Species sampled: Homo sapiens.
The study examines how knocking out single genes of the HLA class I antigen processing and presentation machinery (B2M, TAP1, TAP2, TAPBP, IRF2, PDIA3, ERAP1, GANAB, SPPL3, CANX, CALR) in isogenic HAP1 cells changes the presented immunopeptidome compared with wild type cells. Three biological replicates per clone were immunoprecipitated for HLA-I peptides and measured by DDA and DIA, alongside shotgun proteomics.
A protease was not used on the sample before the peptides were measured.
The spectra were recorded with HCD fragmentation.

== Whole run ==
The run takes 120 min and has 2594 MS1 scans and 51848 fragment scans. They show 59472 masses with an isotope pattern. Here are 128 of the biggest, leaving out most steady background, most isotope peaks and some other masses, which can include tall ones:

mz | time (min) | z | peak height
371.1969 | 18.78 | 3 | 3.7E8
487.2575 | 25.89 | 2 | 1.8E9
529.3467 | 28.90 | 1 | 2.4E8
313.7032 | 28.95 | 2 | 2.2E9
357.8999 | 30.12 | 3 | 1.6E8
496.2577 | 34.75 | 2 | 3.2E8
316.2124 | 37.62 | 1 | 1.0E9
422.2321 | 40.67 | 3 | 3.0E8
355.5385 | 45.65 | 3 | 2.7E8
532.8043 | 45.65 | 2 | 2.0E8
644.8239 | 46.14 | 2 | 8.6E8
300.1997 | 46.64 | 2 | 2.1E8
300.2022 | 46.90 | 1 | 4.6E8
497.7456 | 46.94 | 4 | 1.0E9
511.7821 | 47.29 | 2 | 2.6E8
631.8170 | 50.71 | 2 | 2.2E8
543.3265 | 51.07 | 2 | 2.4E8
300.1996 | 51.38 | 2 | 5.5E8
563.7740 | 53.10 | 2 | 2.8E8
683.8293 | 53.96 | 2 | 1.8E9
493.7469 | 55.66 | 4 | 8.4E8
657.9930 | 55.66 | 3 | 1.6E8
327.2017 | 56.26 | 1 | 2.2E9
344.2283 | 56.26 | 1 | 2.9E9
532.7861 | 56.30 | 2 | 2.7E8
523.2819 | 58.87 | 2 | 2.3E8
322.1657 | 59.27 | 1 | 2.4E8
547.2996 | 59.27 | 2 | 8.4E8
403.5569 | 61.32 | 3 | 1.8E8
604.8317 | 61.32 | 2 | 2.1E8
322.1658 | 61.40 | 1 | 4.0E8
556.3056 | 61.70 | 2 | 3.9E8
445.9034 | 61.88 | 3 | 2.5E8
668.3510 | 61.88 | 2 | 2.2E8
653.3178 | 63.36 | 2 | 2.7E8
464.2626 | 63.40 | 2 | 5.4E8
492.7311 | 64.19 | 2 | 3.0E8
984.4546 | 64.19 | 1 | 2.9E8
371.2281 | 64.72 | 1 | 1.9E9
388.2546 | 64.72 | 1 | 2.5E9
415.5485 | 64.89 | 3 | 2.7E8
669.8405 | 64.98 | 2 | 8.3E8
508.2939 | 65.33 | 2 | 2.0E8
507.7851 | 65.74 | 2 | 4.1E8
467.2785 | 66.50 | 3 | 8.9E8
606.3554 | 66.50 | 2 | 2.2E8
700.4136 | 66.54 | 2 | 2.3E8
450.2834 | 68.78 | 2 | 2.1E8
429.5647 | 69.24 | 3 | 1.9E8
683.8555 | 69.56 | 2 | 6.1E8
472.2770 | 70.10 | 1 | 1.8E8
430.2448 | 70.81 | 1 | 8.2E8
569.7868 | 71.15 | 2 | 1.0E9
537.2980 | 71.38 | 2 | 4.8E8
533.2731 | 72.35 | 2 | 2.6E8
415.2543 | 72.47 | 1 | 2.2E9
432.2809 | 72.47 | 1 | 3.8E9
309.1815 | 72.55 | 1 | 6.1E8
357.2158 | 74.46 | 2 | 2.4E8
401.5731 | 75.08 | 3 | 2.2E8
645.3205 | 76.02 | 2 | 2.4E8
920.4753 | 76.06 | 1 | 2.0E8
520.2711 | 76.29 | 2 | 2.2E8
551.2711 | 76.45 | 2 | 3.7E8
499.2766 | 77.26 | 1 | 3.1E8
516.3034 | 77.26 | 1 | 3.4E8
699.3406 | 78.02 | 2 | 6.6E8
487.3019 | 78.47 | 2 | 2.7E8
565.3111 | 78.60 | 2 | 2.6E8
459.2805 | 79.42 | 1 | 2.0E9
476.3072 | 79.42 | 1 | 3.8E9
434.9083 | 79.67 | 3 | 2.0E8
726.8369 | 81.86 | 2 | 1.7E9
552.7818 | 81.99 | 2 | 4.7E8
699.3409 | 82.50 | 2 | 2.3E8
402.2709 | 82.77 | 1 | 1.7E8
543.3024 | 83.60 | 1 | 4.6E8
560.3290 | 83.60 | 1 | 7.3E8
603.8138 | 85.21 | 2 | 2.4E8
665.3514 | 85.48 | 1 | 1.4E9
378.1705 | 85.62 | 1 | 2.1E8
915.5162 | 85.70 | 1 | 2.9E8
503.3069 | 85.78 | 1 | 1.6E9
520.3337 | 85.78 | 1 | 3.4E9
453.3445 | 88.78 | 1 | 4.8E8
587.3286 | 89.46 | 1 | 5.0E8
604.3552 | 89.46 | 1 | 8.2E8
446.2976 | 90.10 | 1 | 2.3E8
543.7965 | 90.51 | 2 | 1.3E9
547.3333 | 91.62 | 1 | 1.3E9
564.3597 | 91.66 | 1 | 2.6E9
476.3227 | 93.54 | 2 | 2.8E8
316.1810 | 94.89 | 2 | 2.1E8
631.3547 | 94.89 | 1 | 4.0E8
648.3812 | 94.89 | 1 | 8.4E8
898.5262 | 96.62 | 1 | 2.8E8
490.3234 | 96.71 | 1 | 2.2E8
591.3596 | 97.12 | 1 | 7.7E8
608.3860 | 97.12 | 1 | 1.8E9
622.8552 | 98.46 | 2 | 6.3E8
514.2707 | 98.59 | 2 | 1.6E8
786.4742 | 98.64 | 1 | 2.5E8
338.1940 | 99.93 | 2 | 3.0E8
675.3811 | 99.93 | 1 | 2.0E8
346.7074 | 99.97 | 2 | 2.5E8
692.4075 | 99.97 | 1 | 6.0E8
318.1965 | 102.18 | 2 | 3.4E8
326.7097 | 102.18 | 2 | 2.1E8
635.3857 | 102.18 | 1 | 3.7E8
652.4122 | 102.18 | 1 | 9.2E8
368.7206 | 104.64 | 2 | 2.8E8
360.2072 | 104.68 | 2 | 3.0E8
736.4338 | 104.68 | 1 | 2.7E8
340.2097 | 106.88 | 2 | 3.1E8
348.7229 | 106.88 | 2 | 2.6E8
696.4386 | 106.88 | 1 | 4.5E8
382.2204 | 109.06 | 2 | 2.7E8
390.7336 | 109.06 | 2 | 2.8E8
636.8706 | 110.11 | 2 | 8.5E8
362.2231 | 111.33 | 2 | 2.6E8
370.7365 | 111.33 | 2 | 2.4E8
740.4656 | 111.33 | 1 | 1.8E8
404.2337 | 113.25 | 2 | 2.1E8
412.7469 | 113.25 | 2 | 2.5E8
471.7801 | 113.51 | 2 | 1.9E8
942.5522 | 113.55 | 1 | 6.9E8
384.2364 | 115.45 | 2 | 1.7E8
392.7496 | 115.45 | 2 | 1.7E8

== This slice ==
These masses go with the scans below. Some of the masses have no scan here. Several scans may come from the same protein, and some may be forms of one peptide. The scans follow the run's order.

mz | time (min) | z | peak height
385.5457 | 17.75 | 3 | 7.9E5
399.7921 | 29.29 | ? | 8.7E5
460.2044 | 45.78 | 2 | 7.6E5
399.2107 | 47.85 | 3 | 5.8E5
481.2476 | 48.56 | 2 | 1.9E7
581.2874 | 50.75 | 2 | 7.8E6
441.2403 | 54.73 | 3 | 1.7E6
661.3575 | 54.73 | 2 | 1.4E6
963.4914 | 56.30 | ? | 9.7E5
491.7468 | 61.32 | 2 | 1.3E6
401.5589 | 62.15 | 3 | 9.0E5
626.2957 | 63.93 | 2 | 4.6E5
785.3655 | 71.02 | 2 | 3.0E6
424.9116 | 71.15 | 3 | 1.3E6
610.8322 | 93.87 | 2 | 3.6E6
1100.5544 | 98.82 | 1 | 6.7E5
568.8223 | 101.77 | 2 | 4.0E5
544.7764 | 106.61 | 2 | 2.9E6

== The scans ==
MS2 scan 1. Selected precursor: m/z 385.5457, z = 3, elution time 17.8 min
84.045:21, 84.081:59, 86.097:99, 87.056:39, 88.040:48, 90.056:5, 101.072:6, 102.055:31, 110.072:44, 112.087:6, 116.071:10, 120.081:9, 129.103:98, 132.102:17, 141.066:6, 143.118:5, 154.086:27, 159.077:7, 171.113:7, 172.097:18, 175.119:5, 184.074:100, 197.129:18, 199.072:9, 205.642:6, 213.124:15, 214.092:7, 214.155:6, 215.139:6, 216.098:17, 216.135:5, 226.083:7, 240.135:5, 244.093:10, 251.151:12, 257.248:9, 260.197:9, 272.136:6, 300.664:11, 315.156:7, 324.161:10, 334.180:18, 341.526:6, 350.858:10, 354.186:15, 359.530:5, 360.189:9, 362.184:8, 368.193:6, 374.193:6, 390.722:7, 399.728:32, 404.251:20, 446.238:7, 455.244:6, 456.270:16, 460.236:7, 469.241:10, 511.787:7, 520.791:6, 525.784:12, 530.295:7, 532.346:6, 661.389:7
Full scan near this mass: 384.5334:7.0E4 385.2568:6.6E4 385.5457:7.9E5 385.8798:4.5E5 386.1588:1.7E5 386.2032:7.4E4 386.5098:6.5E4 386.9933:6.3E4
Annotated peaks:
84.045: immonium E-H2O
84.081: immonium K-NH3
86.097: immonium L/I
87.056: a1
102.055: immonium E
110.072: immonium H
132.102: y1
216.098: a2
226.083: b2-H2O
244.093: b2
260.197: y2
390.722: y7-H2O++
399.728: y7++
404.251: y4
456.270: y8++
511.787: y9-H2O++
520.791: y9++
532.346: y5
661.389: y6
Plausible peptides:
* NELHEKGSKL (very strong, 99%)
Protein: Serine protease FAM111B (FAM111B, Q6SJ93)

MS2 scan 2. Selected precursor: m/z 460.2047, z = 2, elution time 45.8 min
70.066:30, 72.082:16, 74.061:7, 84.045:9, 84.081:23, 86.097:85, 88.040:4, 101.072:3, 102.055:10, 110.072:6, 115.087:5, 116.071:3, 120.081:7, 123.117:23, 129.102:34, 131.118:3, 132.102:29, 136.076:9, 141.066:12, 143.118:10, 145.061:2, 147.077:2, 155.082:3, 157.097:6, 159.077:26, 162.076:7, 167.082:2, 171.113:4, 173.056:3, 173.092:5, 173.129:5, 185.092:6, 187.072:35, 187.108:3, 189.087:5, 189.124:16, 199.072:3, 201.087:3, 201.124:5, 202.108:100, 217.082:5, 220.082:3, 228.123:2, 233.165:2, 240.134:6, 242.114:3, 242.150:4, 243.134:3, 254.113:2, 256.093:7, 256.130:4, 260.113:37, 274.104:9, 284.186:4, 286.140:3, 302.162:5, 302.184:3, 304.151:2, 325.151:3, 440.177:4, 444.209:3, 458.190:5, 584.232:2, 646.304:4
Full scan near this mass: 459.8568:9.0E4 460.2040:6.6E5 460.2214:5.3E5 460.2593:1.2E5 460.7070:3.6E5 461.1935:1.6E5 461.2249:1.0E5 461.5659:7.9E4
Annotated peaks:
70.066: immonium P
74.061: immonium T
84.045: immonium E-H2O
86.097: immonium L/I
88.040: immonium D
102.055: immonium E
132.102: y1
159.077: a2
171.113: y2-H2O
187.072: b2
189.124: y2
242.114: int(PSG)
256.093: b3-H2O
274.104: b3
286.140: y3-H2O
304.151: y3
440.177: b5-H2O
444.209: y5-H2O
458.190: b5
646.304: y7
Plausible peptides:
* GESPSGTDGL (very strong, 99%)
Protein: Agrin (AGRN, O00468)

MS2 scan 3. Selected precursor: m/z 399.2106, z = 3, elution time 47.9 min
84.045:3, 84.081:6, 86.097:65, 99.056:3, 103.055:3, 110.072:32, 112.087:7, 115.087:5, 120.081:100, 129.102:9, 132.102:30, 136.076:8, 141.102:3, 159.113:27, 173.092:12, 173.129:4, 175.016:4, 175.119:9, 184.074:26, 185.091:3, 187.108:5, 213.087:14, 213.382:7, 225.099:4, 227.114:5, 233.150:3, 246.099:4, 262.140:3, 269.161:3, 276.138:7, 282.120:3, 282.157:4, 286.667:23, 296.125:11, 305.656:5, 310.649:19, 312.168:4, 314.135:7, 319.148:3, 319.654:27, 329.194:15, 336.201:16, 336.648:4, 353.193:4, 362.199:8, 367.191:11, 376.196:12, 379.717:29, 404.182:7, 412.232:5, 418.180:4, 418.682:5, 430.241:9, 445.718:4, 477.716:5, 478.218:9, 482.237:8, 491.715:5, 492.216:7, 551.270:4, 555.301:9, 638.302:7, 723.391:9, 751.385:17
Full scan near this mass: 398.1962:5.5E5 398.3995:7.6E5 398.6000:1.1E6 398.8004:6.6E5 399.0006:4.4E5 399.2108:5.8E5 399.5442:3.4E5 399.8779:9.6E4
Annotated peaks:
84.045: immonium E-H2O
86.097: immonium L/I
110.072: immonium H
112.087: immonium R-NH3
132.102: y1
233.150: y2
276.138: b4++
296.125: int(PDT-H2O)
310.649: b5-H2O++
314.135: int(PDT)
319.654: b5++
367.191: b6-H2O++
376.196: b6++
482.237: b8++
551.270: b4
638.302: b5
723.391: a6
751.385: b6
Plausible peptides:
* REQHSLPDTL (very strong, 99%)
Protein: Zinc finger protein 507 (ZNF507, Q8TCN5)

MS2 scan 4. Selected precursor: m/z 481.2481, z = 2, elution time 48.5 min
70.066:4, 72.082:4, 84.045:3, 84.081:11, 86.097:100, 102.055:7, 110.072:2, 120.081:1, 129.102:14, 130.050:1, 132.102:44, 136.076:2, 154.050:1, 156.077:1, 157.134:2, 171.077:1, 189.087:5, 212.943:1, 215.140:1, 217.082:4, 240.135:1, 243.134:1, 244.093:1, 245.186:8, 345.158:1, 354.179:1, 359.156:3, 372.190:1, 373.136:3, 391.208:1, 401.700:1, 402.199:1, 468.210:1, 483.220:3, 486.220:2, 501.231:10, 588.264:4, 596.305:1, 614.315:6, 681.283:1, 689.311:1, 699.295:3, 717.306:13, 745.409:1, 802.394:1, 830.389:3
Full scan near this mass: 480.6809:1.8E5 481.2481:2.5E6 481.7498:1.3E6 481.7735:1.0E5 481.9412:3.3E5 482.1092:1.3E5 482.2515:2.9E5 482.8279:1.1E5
Annotated peaks:
84.045: immonium E-H2O
84.081: immonium K-NH3
86.097: immonium L/I
102.055: immonium E
132.102: y1
189.087: a2
215.140: int(EL-CO)
217.082: b2
243.134: int(EL)
244.093: int(GGE)
245.186: y2
359.156: b7++
372.190: int(EKGG)
373.136: int(GGEE)
402.199: b4
588.264: b6
689.311: a7
699.295: b7-H2O
717.306: b7
745.409: y7
802.394: a8
830.389: b8
Plausible peptides:
* SEKGGEELL (strong, 85%)
* ESKNEEIL (very weak, 5%)
Different peptides fit this precursor.
Protein: Eukaryotic translation initiation factor 4 gamma 1 (EIF4G1, Q04637)

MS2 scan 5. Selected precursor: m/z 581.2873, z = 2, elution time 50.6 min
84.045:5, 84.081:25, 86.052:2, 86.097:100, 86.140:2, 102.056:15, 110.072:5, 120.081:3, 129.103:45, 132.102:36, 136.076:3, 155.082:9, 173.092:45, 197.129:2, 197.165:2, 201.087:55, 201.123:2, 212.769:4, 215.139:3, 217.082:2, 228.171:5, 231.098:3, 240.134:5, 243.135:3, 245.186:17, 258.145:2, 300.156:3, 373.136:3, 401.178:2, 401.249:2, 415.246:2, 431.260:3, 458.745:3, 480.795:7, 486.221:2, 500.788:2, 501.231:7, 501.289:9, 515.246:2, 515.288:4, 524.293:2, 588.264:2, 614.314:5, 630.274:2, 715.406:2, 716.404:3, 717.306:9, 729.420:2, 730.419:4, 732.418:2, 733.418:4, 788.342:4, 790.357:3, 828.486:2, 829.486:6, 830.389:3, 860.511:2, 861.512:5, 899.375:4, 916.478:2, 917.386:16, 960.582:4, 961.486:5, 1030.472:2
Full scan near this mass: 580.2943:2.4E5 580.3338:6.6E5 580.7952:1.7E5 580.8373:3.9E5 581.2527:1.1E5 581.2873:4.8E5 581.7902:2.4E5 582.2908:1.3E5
Against scan 4, this peptide measures about 200.08 Da heavier. Shared peaks include scan 4's y1 and y2. Shifted by that mass: that scan's b6 to 788.342 (b8 here), b7 to 917.386 (b9 here), b8 to 1030.472 (b10 here).
Annotated peaks:
84.045: immonium E-H2O
84.081: immonium K-NH3
86.097: immonium L/I
102.056: immonium E
132.102: y1
173.092: a2
201.087: b2
215.139: int(EL-CO)
217.082: int(ES)
240.134: int(EK-H2O)
243.135: int(EL)
245.186: y2
258.145: int(EK)
373.136: int(GGEE)
788.342: b8
899.375: b9-H2O
917.386: b9
961.486: y9
1030.472: b10
Plausible peptides:
* AESEKGGEELL (strong, 90%)
Protein: Eukaryotic translation initiation factor 4 gamma 1 (EIF4G1, Q04637)

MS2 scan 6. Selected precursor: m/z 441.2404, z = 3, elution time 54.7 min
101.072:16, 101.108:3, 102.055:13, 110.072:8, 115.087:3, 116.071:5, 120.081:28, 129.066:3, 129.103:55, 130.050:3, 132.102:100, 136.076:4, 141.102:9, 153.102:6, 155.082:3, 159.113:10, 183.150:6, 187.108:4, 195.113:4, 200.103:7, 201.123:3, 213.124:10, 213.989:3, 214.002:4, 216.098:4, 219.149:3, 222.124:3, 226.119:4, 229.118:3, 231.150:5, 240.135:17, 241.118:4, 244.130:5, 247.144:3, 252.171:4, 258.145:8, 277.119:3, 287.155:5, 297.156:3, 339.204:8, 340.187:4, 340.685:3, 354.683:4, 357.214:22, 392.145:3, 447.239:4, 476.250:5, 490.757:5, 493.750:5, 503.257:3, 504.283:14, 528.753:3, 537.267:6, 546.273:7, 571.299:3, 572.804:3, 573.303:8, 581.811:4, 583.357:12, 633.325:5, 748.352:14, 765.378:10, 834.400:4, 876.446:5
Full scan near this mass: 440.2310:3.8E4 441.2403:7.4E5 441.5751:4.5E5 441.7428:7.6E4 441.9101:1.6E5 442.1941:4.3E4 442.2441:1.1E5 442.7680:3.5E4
Annotated peaks:
101.072: immonium Q
101.108: a1
102.055: immonium E
120.081: immonium F
132.102: y1
159.113: int(SV-CO)
187.108: int(SV)
201.123: int(EV-CO)
216.098: int(QS)
219.149: int(VF-CO)
229.118: int(EV)
240.135: b2-H2O
241.118: b2-NH3
244.130: b4-NH3++
247.144: int(VF)
258.145: b2
277.119: int(FE)
339.204: b3-H2O
340.187: b3-NH3
357.214: b3
392.145: int(FED)
493.750: b8-H2O++
504.283: b4
537.267: b9-H2O++
546.273: b9++
633.325: b5
748.352: b6
876.446: b7
Plausible peptides:
* KEVFEDKQSVL (very strong, 99%)
Protein: E3 ubiquitin-protein ligase RNF103 (RNF103, O00237)

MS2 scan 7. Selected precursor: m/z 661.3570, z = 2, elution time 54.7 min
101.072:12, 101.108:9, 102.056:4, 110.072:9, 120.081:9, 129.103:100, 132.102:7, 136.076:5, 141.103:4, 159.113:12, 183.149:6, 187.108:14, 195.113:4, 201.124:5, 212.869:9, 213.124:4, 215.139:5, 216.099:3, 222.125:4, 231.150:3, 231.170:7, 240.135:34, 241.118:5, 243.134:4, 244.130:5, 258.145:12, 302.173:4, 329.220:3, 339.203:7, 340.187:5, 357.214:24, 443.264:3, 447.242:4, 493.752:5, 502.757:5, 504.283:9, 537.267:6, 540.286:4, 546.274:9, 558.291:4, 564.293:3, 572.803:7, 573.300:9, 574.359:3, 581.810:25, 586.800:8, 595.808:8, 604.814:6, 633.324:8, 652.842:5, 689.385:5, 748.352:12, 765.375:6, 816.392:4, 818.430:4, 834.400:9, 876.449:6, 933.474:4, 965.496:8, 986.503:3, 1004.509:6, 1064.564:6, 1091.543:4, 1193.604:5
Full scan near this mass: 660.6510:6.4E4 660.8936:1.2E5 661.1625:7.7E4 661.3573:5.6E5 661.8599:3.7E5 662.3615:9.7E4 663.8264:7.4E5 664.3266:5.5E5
The same neutral mass as scan 6, at another charge and at about the same time. The peaks in common include scan 6's b2, b3, b4, b5, b6, b7, b9++ and y1.
Annotated peaks:
101.072: immonium Q
101.108: a1
102.056: immonium E
120.081: immonium F
132.102: y1
159.113: int(SV-CO)
187.108: int(SV)
216.099: int(QS)
231.170: y2
240.135: b2-H2O
241.118: b2-NH3
244.130: int(DK)
258.145: b2
329.220: a3
339.203: b3-H2O
340.187: b3-NH3
357.214: b3
443.264: int(KQSV)
493.752: b8-H2O++
502.757: b8++
504.283: b4
537.267: b9-H2O++
546.274: b9++
574.359: y5
586.800: b10-H2O++
595.808: b10++
633.324: b5
652.842: prec-NH3++
689.385: y6
748.352: b6
818.430: y7
876.449: b7
965.496: y8
986.503: b8-H2O
1004.509: b8
1064.564: y9
1091.543: b9
1193.604: y10
Plausible peptides:
* KEVFEDKQSVL (very strong, 99%)
Protein: E3 ubiquitin-protein ligase RNF103 (RNF103, O00237)

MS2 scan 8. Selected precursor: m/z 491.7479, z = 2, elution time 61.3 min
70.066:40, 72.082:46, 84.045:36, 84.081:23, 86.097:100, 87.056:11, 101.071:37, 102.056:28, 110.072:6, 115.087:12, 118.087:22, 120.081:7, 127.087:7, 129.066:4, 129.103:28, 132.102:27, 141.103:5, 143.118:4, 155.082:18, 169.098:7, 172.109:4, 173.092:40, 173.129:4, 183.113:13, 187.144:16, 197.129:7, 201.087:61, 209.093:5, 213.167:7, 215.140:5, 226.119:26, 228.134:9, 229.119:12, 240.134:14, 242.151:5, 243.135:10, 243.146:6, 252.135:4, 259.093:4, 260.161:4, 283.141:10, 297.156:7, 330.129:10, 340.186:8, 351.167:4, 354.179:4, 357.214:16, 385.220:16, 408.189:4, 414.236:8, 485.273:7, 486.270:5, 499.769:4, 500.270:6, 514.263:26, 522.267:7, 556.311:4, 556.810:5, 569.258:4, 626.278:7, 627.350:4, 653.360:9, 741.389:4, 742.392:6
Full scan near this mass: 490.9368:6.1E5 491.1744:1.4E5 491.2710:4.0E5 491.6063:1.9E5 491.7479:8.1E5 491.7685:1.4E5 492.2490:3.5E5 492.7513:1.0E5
Annotated peaks:
70.066: immonium P
84.045: immonium E-H2O
86.097: immonium L/I
101.071: immonium Q
102.056: immonium E
132.102: y1
173.092: a2
201.087: b2
226.119: int(AGP)
240.134: int(PAA)
242.151: y2-H2O
243.135: y2-NH3
260.161: y2
283.141: int(GPQ)
297.156: int(PAAG)
330.129: b3
340.186: y3-NH3
354.179: int(AGPQ)
357.214: y3
414.236: y4
485.273: y5
522.267: int(PAAGPQ)
556.311: y6
569.258: b6
626.278: b7
653.360: y7
Plausible peptides:
* AEEPAAGPQL (very strong, 99%)
Protein: Protein Mis18-beta (OIP5, O43482)

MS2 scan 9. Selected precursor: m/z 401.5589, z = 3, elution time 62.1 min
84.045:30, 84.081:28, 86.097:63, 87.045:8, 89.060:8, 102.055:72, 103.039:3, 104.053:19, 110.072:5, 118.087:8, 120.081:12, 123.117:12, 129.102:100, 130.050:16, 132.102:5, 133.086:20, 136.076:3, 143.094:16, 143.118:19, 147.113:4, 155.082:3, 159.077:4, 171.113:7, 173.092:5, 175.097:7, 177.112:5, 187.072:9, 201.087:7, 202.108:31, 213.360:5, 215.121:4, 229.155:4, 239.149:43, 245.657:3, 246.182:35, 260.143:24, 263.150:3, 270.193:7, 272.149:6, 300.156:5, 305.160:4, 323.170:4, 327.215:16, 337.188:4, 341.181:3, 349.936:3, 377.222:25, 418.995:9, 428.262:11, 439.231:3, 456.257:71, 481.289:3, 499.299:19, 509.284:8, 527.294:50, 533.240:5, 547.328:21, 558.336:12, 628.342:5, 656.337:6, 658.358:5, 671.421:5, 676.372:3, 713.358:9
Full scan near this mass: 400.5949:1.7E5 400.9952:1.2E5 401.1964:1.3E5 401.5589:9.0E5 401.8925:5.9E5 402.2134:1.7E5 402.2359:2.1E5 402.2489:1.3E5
Annotated peaks:
84.045: immonium E-H2O
84.081: immonium K-NH3
86.097: immonium L/I
102.055: immonium E
104.053: immonium M
118.087: y1
229.155: y2-NH3
245.657: y4++
246.182: y2
270.193: b2
300.156: int(LGE)
327.215: b3
377.222: y3
428.262: a4
439.231: b4-NH3
456.257: b4
499.299: a5
509.284: b5-H2O
527.294: b5
547.328: y5
628.342: a6
656.337: b6
658.358: y6-H2O
676.372: y6
713.358: b7
Plausible peptides:
* RLGEAEGLMKV (very strong, 99%)
Protein: Solute carrier family 38 member 10 (SLC38A10, Q9HBR0)

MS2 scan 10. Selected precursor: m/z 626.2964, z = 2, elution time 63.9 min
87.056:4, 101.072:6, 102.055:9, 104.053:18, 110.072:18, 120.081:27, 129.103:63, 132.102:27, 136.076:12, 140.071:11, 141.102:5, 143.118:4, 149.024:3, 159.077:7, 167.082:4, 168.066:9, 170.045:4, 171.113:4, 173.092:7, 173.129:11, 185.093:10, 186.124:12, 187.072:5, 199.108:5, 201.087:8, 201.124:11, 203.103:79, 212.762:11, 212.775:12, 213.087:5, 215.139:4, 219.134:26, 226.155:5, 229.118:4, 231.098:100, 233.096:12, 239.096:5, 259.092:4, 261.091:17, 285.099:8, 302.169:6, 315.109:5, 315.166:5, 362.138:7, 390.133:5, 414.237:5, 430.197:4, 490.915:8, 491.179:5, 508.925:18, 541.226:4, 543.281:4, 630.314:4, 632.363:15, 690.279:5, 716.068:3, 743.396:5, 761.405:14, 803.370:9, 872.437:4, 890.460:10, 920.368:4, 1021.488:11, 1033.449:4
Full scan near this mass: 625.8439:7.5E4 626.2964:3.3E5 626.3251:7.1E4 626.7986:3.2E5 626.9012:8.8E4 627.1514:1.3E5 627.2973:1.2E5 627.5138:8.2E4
Annotated peaks:
102.055: immonium E
104.053: immonium M
132.102: y1
159.077: int(EG-CO)
186.124: int(GK)
187.072: int(EG)
201.124: y2-H2O
203.103: a2
213.087: b2-H2O
219.134: y2
229.118: int(DL)
231.098: b2
233.096: int(EM-CO)
259.092: int(EE)
261.091: int(EM)
315.166: int(EGK)
362.138: b3
390.133: int(EME)
414.237: int(GKDL)
430.197: int(EGKD)
491.179: b4
632.363: y6
743.396: y7-H2O
761.405: y7
872.437: y8-H2O
920.368: b8
1021.488: y9
1033.449: b9
Plausible peptides:
* TEMEEGKDLSL (very strong, 99%)
Protein: Zinc finger protein 507 (ZNF507, Q8TCN5)

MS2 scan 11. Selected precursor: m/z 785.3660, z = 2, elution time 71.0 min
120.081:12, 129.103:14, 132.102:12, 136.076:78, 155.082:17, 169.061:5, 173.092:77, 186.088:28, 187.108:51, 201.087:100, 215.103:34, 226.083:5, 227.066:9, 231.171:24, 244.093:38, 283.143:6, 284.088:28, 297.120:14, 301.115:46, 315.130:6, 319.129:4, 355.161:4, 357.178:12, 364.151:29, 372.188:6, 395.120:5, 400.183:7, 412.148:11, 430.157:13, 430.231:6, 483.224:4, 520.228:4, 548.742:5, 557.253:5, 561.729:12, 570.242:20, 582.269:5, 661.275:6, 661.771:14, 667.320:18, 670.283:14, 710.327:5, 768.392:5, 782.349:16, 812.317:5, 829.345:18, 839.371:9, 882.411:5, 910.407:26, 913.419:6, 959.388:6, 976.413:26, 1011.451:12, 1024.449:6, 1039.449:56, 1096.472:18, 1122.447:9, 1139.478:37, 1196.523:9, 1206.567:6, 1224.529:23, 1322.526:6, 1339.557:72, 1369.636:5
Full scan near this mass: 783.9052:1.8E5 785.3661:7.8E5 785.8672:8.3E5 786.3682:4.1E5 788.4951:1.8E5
Annotated peaks:
120.081: immonium F
132.102: y1
136.076: immonium Y
173.092: a2
186.088: int(GQ)
187.108: int(DV-CO)
201.087: b2
215.103: int(DV)
231.171: y2
244.093: int(DQ)
297.120: int(QEG-H2O)
301.115: int(GQD)
315.130: int(QEG)
364.151: b3
400.183: int(GQDV)
430.157: int(DQEG)
520.228: b8++
548.742: b9++
582.269: int(YFRD)
661.275: b11-H2O++
661.771: b11-NH3++
667.320: b5
670.283: b11++
782.349: b6
882.411: a7
910.407: b7
1011.451: a8
1039.449: b8
1096.472: b9
1206.567: y10
1224.529: b10
1322.526: b11-NH3
1339.557: b11
1369.636: y11
Plausible peptides:
* AEYFRDQEGQDVL (very strong, 99%)
Protein: ATP synthase F(1) complex subunit beta, mitochondrial (ATP5F1B, P06576)

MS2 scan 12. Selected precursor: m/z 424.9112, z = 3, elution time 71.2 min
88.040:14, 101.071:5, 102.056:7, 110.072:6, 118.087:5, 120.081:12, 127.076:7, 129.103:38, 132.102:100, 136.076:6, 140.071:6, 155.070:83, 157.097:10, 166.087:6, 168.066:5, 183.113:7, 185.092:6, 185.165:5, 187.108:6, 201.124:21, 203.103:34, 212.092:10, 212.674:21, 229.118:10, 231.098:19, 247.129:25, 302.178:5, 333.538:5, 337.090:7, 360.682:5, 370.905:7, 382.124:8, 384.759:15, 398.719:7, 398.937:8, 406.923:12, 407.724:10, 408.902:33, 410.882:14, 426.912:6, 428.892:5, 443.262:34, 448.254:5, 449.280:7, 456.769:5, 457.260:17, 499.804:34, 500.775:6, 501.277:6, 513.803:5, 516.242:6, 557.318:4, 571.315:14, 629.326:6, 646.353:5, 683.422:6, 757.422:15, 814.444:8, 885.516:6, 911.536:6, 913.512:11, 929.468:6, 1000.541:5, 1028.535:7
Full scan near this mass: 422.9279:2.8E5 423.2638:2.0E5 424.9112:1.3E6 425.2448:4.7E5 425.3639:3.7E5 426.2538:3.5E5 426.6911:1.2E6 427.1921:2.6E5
Annotated peaks:
88.040: immonium D
102.056: immonium E
132.102: y1
203.103: a2
229.118: y2-H2O
231.098: b2
247.129: y2
398.719: b7-H2O++
407.724: b7++
448.254: b8-H2O++
457.260: b8++
513.803: b9++
516.242: b4
571.315: b10++
629.326: b5
757.422: b6
814.444: b7
885.516: a8
913.512: b8
Plausible peptides:
* TEERLKGVIDL (very strong, 99%)
Protein: Eukaryotic translation initiation factor 4 gamma 1 (EIF4G1, Q04637) (or a close relative)

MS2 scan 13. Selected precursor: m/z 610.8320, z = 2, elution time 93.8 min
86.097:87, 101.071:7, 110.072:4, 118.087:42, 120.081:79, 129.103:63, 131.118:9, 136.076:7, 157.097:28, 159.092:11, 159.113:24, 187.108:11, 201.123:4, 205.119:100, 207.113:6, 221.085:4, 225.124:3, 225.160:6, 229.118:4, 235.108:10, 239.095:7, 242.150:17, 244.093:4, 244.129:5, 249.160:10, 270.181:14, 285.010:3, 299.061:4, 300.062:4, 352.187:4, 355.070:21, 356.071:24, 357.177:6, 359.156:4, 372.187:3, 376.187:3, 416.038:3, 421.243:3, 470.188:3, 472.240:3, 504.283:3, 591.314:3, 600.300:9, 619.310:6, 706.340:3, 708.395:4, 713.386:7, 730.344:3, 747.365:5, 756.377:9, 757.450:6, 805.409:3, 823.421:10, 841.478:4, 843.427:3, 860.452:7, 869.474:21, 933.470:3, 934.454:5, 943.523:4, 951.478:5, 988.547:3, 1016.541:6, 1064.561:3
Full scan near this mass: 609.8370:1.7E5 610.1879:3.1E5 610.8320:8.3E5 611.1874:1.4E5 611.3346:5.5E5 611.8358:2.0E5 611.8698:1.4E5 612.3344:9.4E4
Annotated peaks:
86.097: immonium L/I
101.071: immonium Q
118.087: y1
120.081: immonium F
129.103: a2
157.097: b2
187.108: y2-H2O
201.123: int(DL-CO)
205.119: y2
207.113: int(FS-CO)
229.118: int(DL)
235.108: int(FS)
242.150: int(LQ)
244.093: int(QD)
244.129: int(DK)
270.181: b3
352.187: y3
357.177: int(LQD)
359.156: int(DKD)
372.187: int(QDK)
376.187: int(DLF)
472.240: int(DKDL)
504.283: int(KDLF)
708.395: y6
805.409: y7-H2O
823.421: y7
841.478: a8
869.474: b8
933.470: y8-H2O
934.454: y8-NH3
951.478: y8
988.547: a9
1016.541: b9
1064.561: y9
Plausible peptides:
* GVLQDKDLFSV (very strong, 99%)
Protein: Ubiquitin-like protein 7 (UBL7, Q96S82)

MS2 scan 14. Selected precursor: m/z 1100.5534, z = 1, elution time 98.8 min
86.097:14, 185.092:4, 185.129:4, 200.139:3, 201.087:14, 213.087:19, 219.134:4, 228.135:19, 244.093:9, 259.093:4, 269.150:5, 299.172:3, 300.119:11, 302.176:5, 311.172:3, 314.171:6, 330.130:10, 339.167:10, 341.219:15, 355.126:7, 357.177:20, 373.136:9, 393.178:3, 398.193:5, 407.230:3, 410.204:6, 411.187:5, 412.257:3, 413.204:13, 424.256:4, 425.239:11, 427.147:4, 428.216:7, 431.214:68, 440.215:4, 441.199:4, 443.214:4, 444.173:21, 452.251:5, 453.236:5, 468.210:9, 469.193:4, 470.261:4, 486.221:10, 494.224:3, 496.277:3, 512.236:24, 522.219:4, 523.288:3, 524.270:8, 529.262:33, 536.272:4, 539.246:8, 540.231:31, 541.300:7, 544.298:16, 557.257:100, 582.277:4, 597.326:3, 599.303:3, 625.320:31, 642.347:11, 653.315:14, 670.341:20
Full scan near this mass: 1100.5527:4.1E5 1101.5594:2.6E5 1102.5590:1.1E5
Annotated peaks:
86.097: immonium L/I
185.092: int(PD-CO)
200.139: int(NL-CO)
201.087: b2
213.087: int(PD)
219.134: y2
228.135: int(NL)
244.093: int(EN)
259.093: int(EE)
300.119: int(PDS)
330.130: b3
339.167: int(ENL-H2O)
341.219: int(NLI)
355.126: int(EEN-H2O)
357.177: int(ENL)
373.136: int(EEN)
413.204: y4-H2O
431.214: y4
444.173: b4
470.261: int(ENLI)
486.221: int(EENL)
529.262: a5
539.246: b5-H2O
540.231: b5-NH3
544.298: y5
557.257: b5
642.347: a6
653.315: b6-NH3
670.341: b6
Plausible peptides:
* AEENLIPDSL (weak, 55%)
* EDQLALPDSI (weak, 40%)
Different peptides fit this precursor.
Protein: Zinc finger protein 507 (ZNF507, Q8TCN5), if the peptide is right

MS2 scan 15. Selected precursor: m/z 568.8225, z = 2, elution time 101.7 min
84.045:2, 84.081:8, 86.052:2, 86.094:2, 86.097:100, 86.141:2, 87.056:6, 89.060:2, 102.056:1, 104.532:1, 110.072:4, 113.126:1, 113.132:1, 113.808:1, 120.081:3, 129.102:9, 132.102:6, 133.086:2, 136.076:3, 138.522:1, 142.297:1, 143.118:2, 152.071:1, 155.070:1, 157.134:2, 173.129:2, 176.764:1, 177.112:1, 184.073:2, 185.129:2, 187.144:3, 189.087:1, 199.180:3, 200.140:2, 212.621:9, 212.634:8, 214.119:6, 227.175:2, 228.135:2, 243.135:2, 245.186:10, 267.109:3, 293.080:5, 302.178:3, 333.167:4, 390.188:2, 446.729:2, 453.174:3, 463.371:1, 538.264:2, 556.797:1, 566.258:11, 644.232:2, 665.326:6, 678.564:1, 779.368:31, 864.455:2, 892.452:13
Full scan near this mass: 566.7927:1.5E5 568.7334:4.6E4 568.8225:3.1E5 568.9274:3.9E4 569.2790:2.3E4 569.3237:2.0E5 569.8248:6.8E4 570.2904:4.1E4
Annotated peaks:
84.045: immonium E-H2O
86.097: immonium L/I
87.056: immonium N
102.056: immonium E
110.072: immonium H
132.102: y1
200.140: int(NI-CO)
214.119: int(VN)
227.175: y2-H2O
228.135: int(NI)
243.135: int(EI)
245.186: y2
267.109: b2
333.167: b6++
390.188: b7++
446.729: b8++
453.174: b4
538.264: a5
566.258: b5
665.326: b6
779.368: b7
864.455: a8
892.452: b8
Plausible peptides:
* HEGEIVNIIL (very strong, 99%)
Protein: Zinc finger protein 507 (ZNF507, Q8TCN5)

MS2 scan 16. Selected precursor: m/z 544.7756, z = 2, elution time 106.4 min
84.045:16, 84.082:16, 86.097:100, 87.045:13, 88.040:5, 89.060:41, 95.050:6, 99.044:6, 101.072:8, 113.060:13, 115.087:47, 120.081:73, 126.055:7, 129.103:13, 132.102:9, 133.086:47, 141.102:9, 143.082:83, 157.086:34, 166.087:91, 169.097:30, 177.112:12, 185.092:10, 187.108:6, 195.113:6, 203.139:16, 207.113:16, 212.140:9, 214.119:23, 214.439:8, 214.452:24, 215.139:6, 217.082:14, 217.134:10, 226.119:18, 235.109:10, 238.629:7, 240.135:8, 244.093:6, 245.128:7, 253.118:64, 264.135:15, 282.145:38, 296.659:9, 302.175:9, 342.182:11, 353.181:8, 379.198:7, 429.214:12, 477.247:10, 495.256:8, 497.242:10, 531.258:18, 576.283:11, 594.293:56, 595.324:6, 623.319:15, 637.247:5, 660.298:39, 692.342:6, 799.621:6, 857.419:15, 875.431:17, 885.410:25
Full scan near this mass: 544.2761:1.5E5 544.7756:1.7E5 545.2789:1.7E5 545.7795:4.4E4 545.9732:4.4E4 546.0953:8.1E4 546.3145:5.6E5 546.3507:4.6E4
Annotated peaks:
115.087: a2
120.081: immonium F
143.082: b2
166.087: y1
214.119: b3
235.109: y2-H2O
240.135: int(AAP)
253.118: y2
264.135: int(PPS-H2O)
282.145: int(PPS)
342.182: int(PPF)
353.181: int(APPS)
379.198: int(PPSP)
429.214: int(SPPF)
477.247: b6-H2O
495.256: b6
497.242: y4
576.283: y5-H2O
594.293: y5
623.319: int(PPSPPF)
857.419: y8-H2O
875.431: y8
Plausible peptides:
* AAAPPSPPFSF (very strong, 99%)
Protein: mRNA decay activator protein ZFP36L2 (ZFP36L2, P47974)

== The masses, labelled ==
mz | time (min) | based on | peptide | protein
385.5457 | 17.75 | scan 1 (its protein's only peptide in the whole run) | NELHEKGSKL | FAM111B (rests on one peptide)
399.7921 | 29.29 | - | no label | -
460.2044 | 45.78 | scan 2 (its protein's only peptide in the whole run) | GESPSGTDGL | AGRN (rests on one peptide)
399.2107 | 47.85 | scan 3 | REQHSLPDTL | ZNF507
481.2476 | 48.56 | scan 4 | SEKGGEELL | EIF4G1
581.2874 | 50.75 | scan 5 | AESEKGGEELL | EIF4G1
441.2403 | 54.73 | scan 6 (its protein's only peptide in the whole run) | KEVFEDKQSVL | RNF103 (rests on one peptide)
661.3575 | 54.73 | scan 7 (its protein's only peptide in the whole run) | KEVFEDKQSVL | RNF103 (rests on one peptide)
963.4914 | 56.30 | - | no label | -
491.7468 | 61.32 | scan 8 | AEEPAAGPQL | OIP5
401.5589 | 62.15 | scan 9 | RLGEAEGLMKV | SLC38A10
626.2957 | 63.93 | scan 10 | TEMEEGKDLSL | ZNF507
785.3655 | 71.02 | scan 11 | AEYFRDQEGQDVL | ATP5F1B
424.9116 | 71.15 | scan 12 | TEERLKGVIDL | EIF4G1 (or a close relative)
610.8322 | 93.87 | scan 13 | GVLQDKDLFSV | UBL7
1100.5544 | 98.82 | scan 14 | AEENLIPDSL (uncertain) | ZNF507, if the peptide is right
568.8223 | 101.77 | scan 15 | HEGEIVNIIL | ZNF507
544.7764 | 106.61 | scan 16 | AAAPPSPPFSF | ZFP36L2

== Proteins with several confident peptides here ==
- Scans 3, 10 and 15: 3 peptides of Zinc finger protein 507 (ZNF507, Q8TCN5). These scans cover residues 418-428, 717-726 and 933-942 of its 953 residues. Scan 14 may belong here too.
- Scans 4, 5 and 12: 3 peptides of Eukaryotic translation initiation factor 4 gamma 1 (EIF4G1, Q04637). These scans cover residues 474-484 and 790-800 of its 1599 residues. 1 of the peptides could also come from a close relative.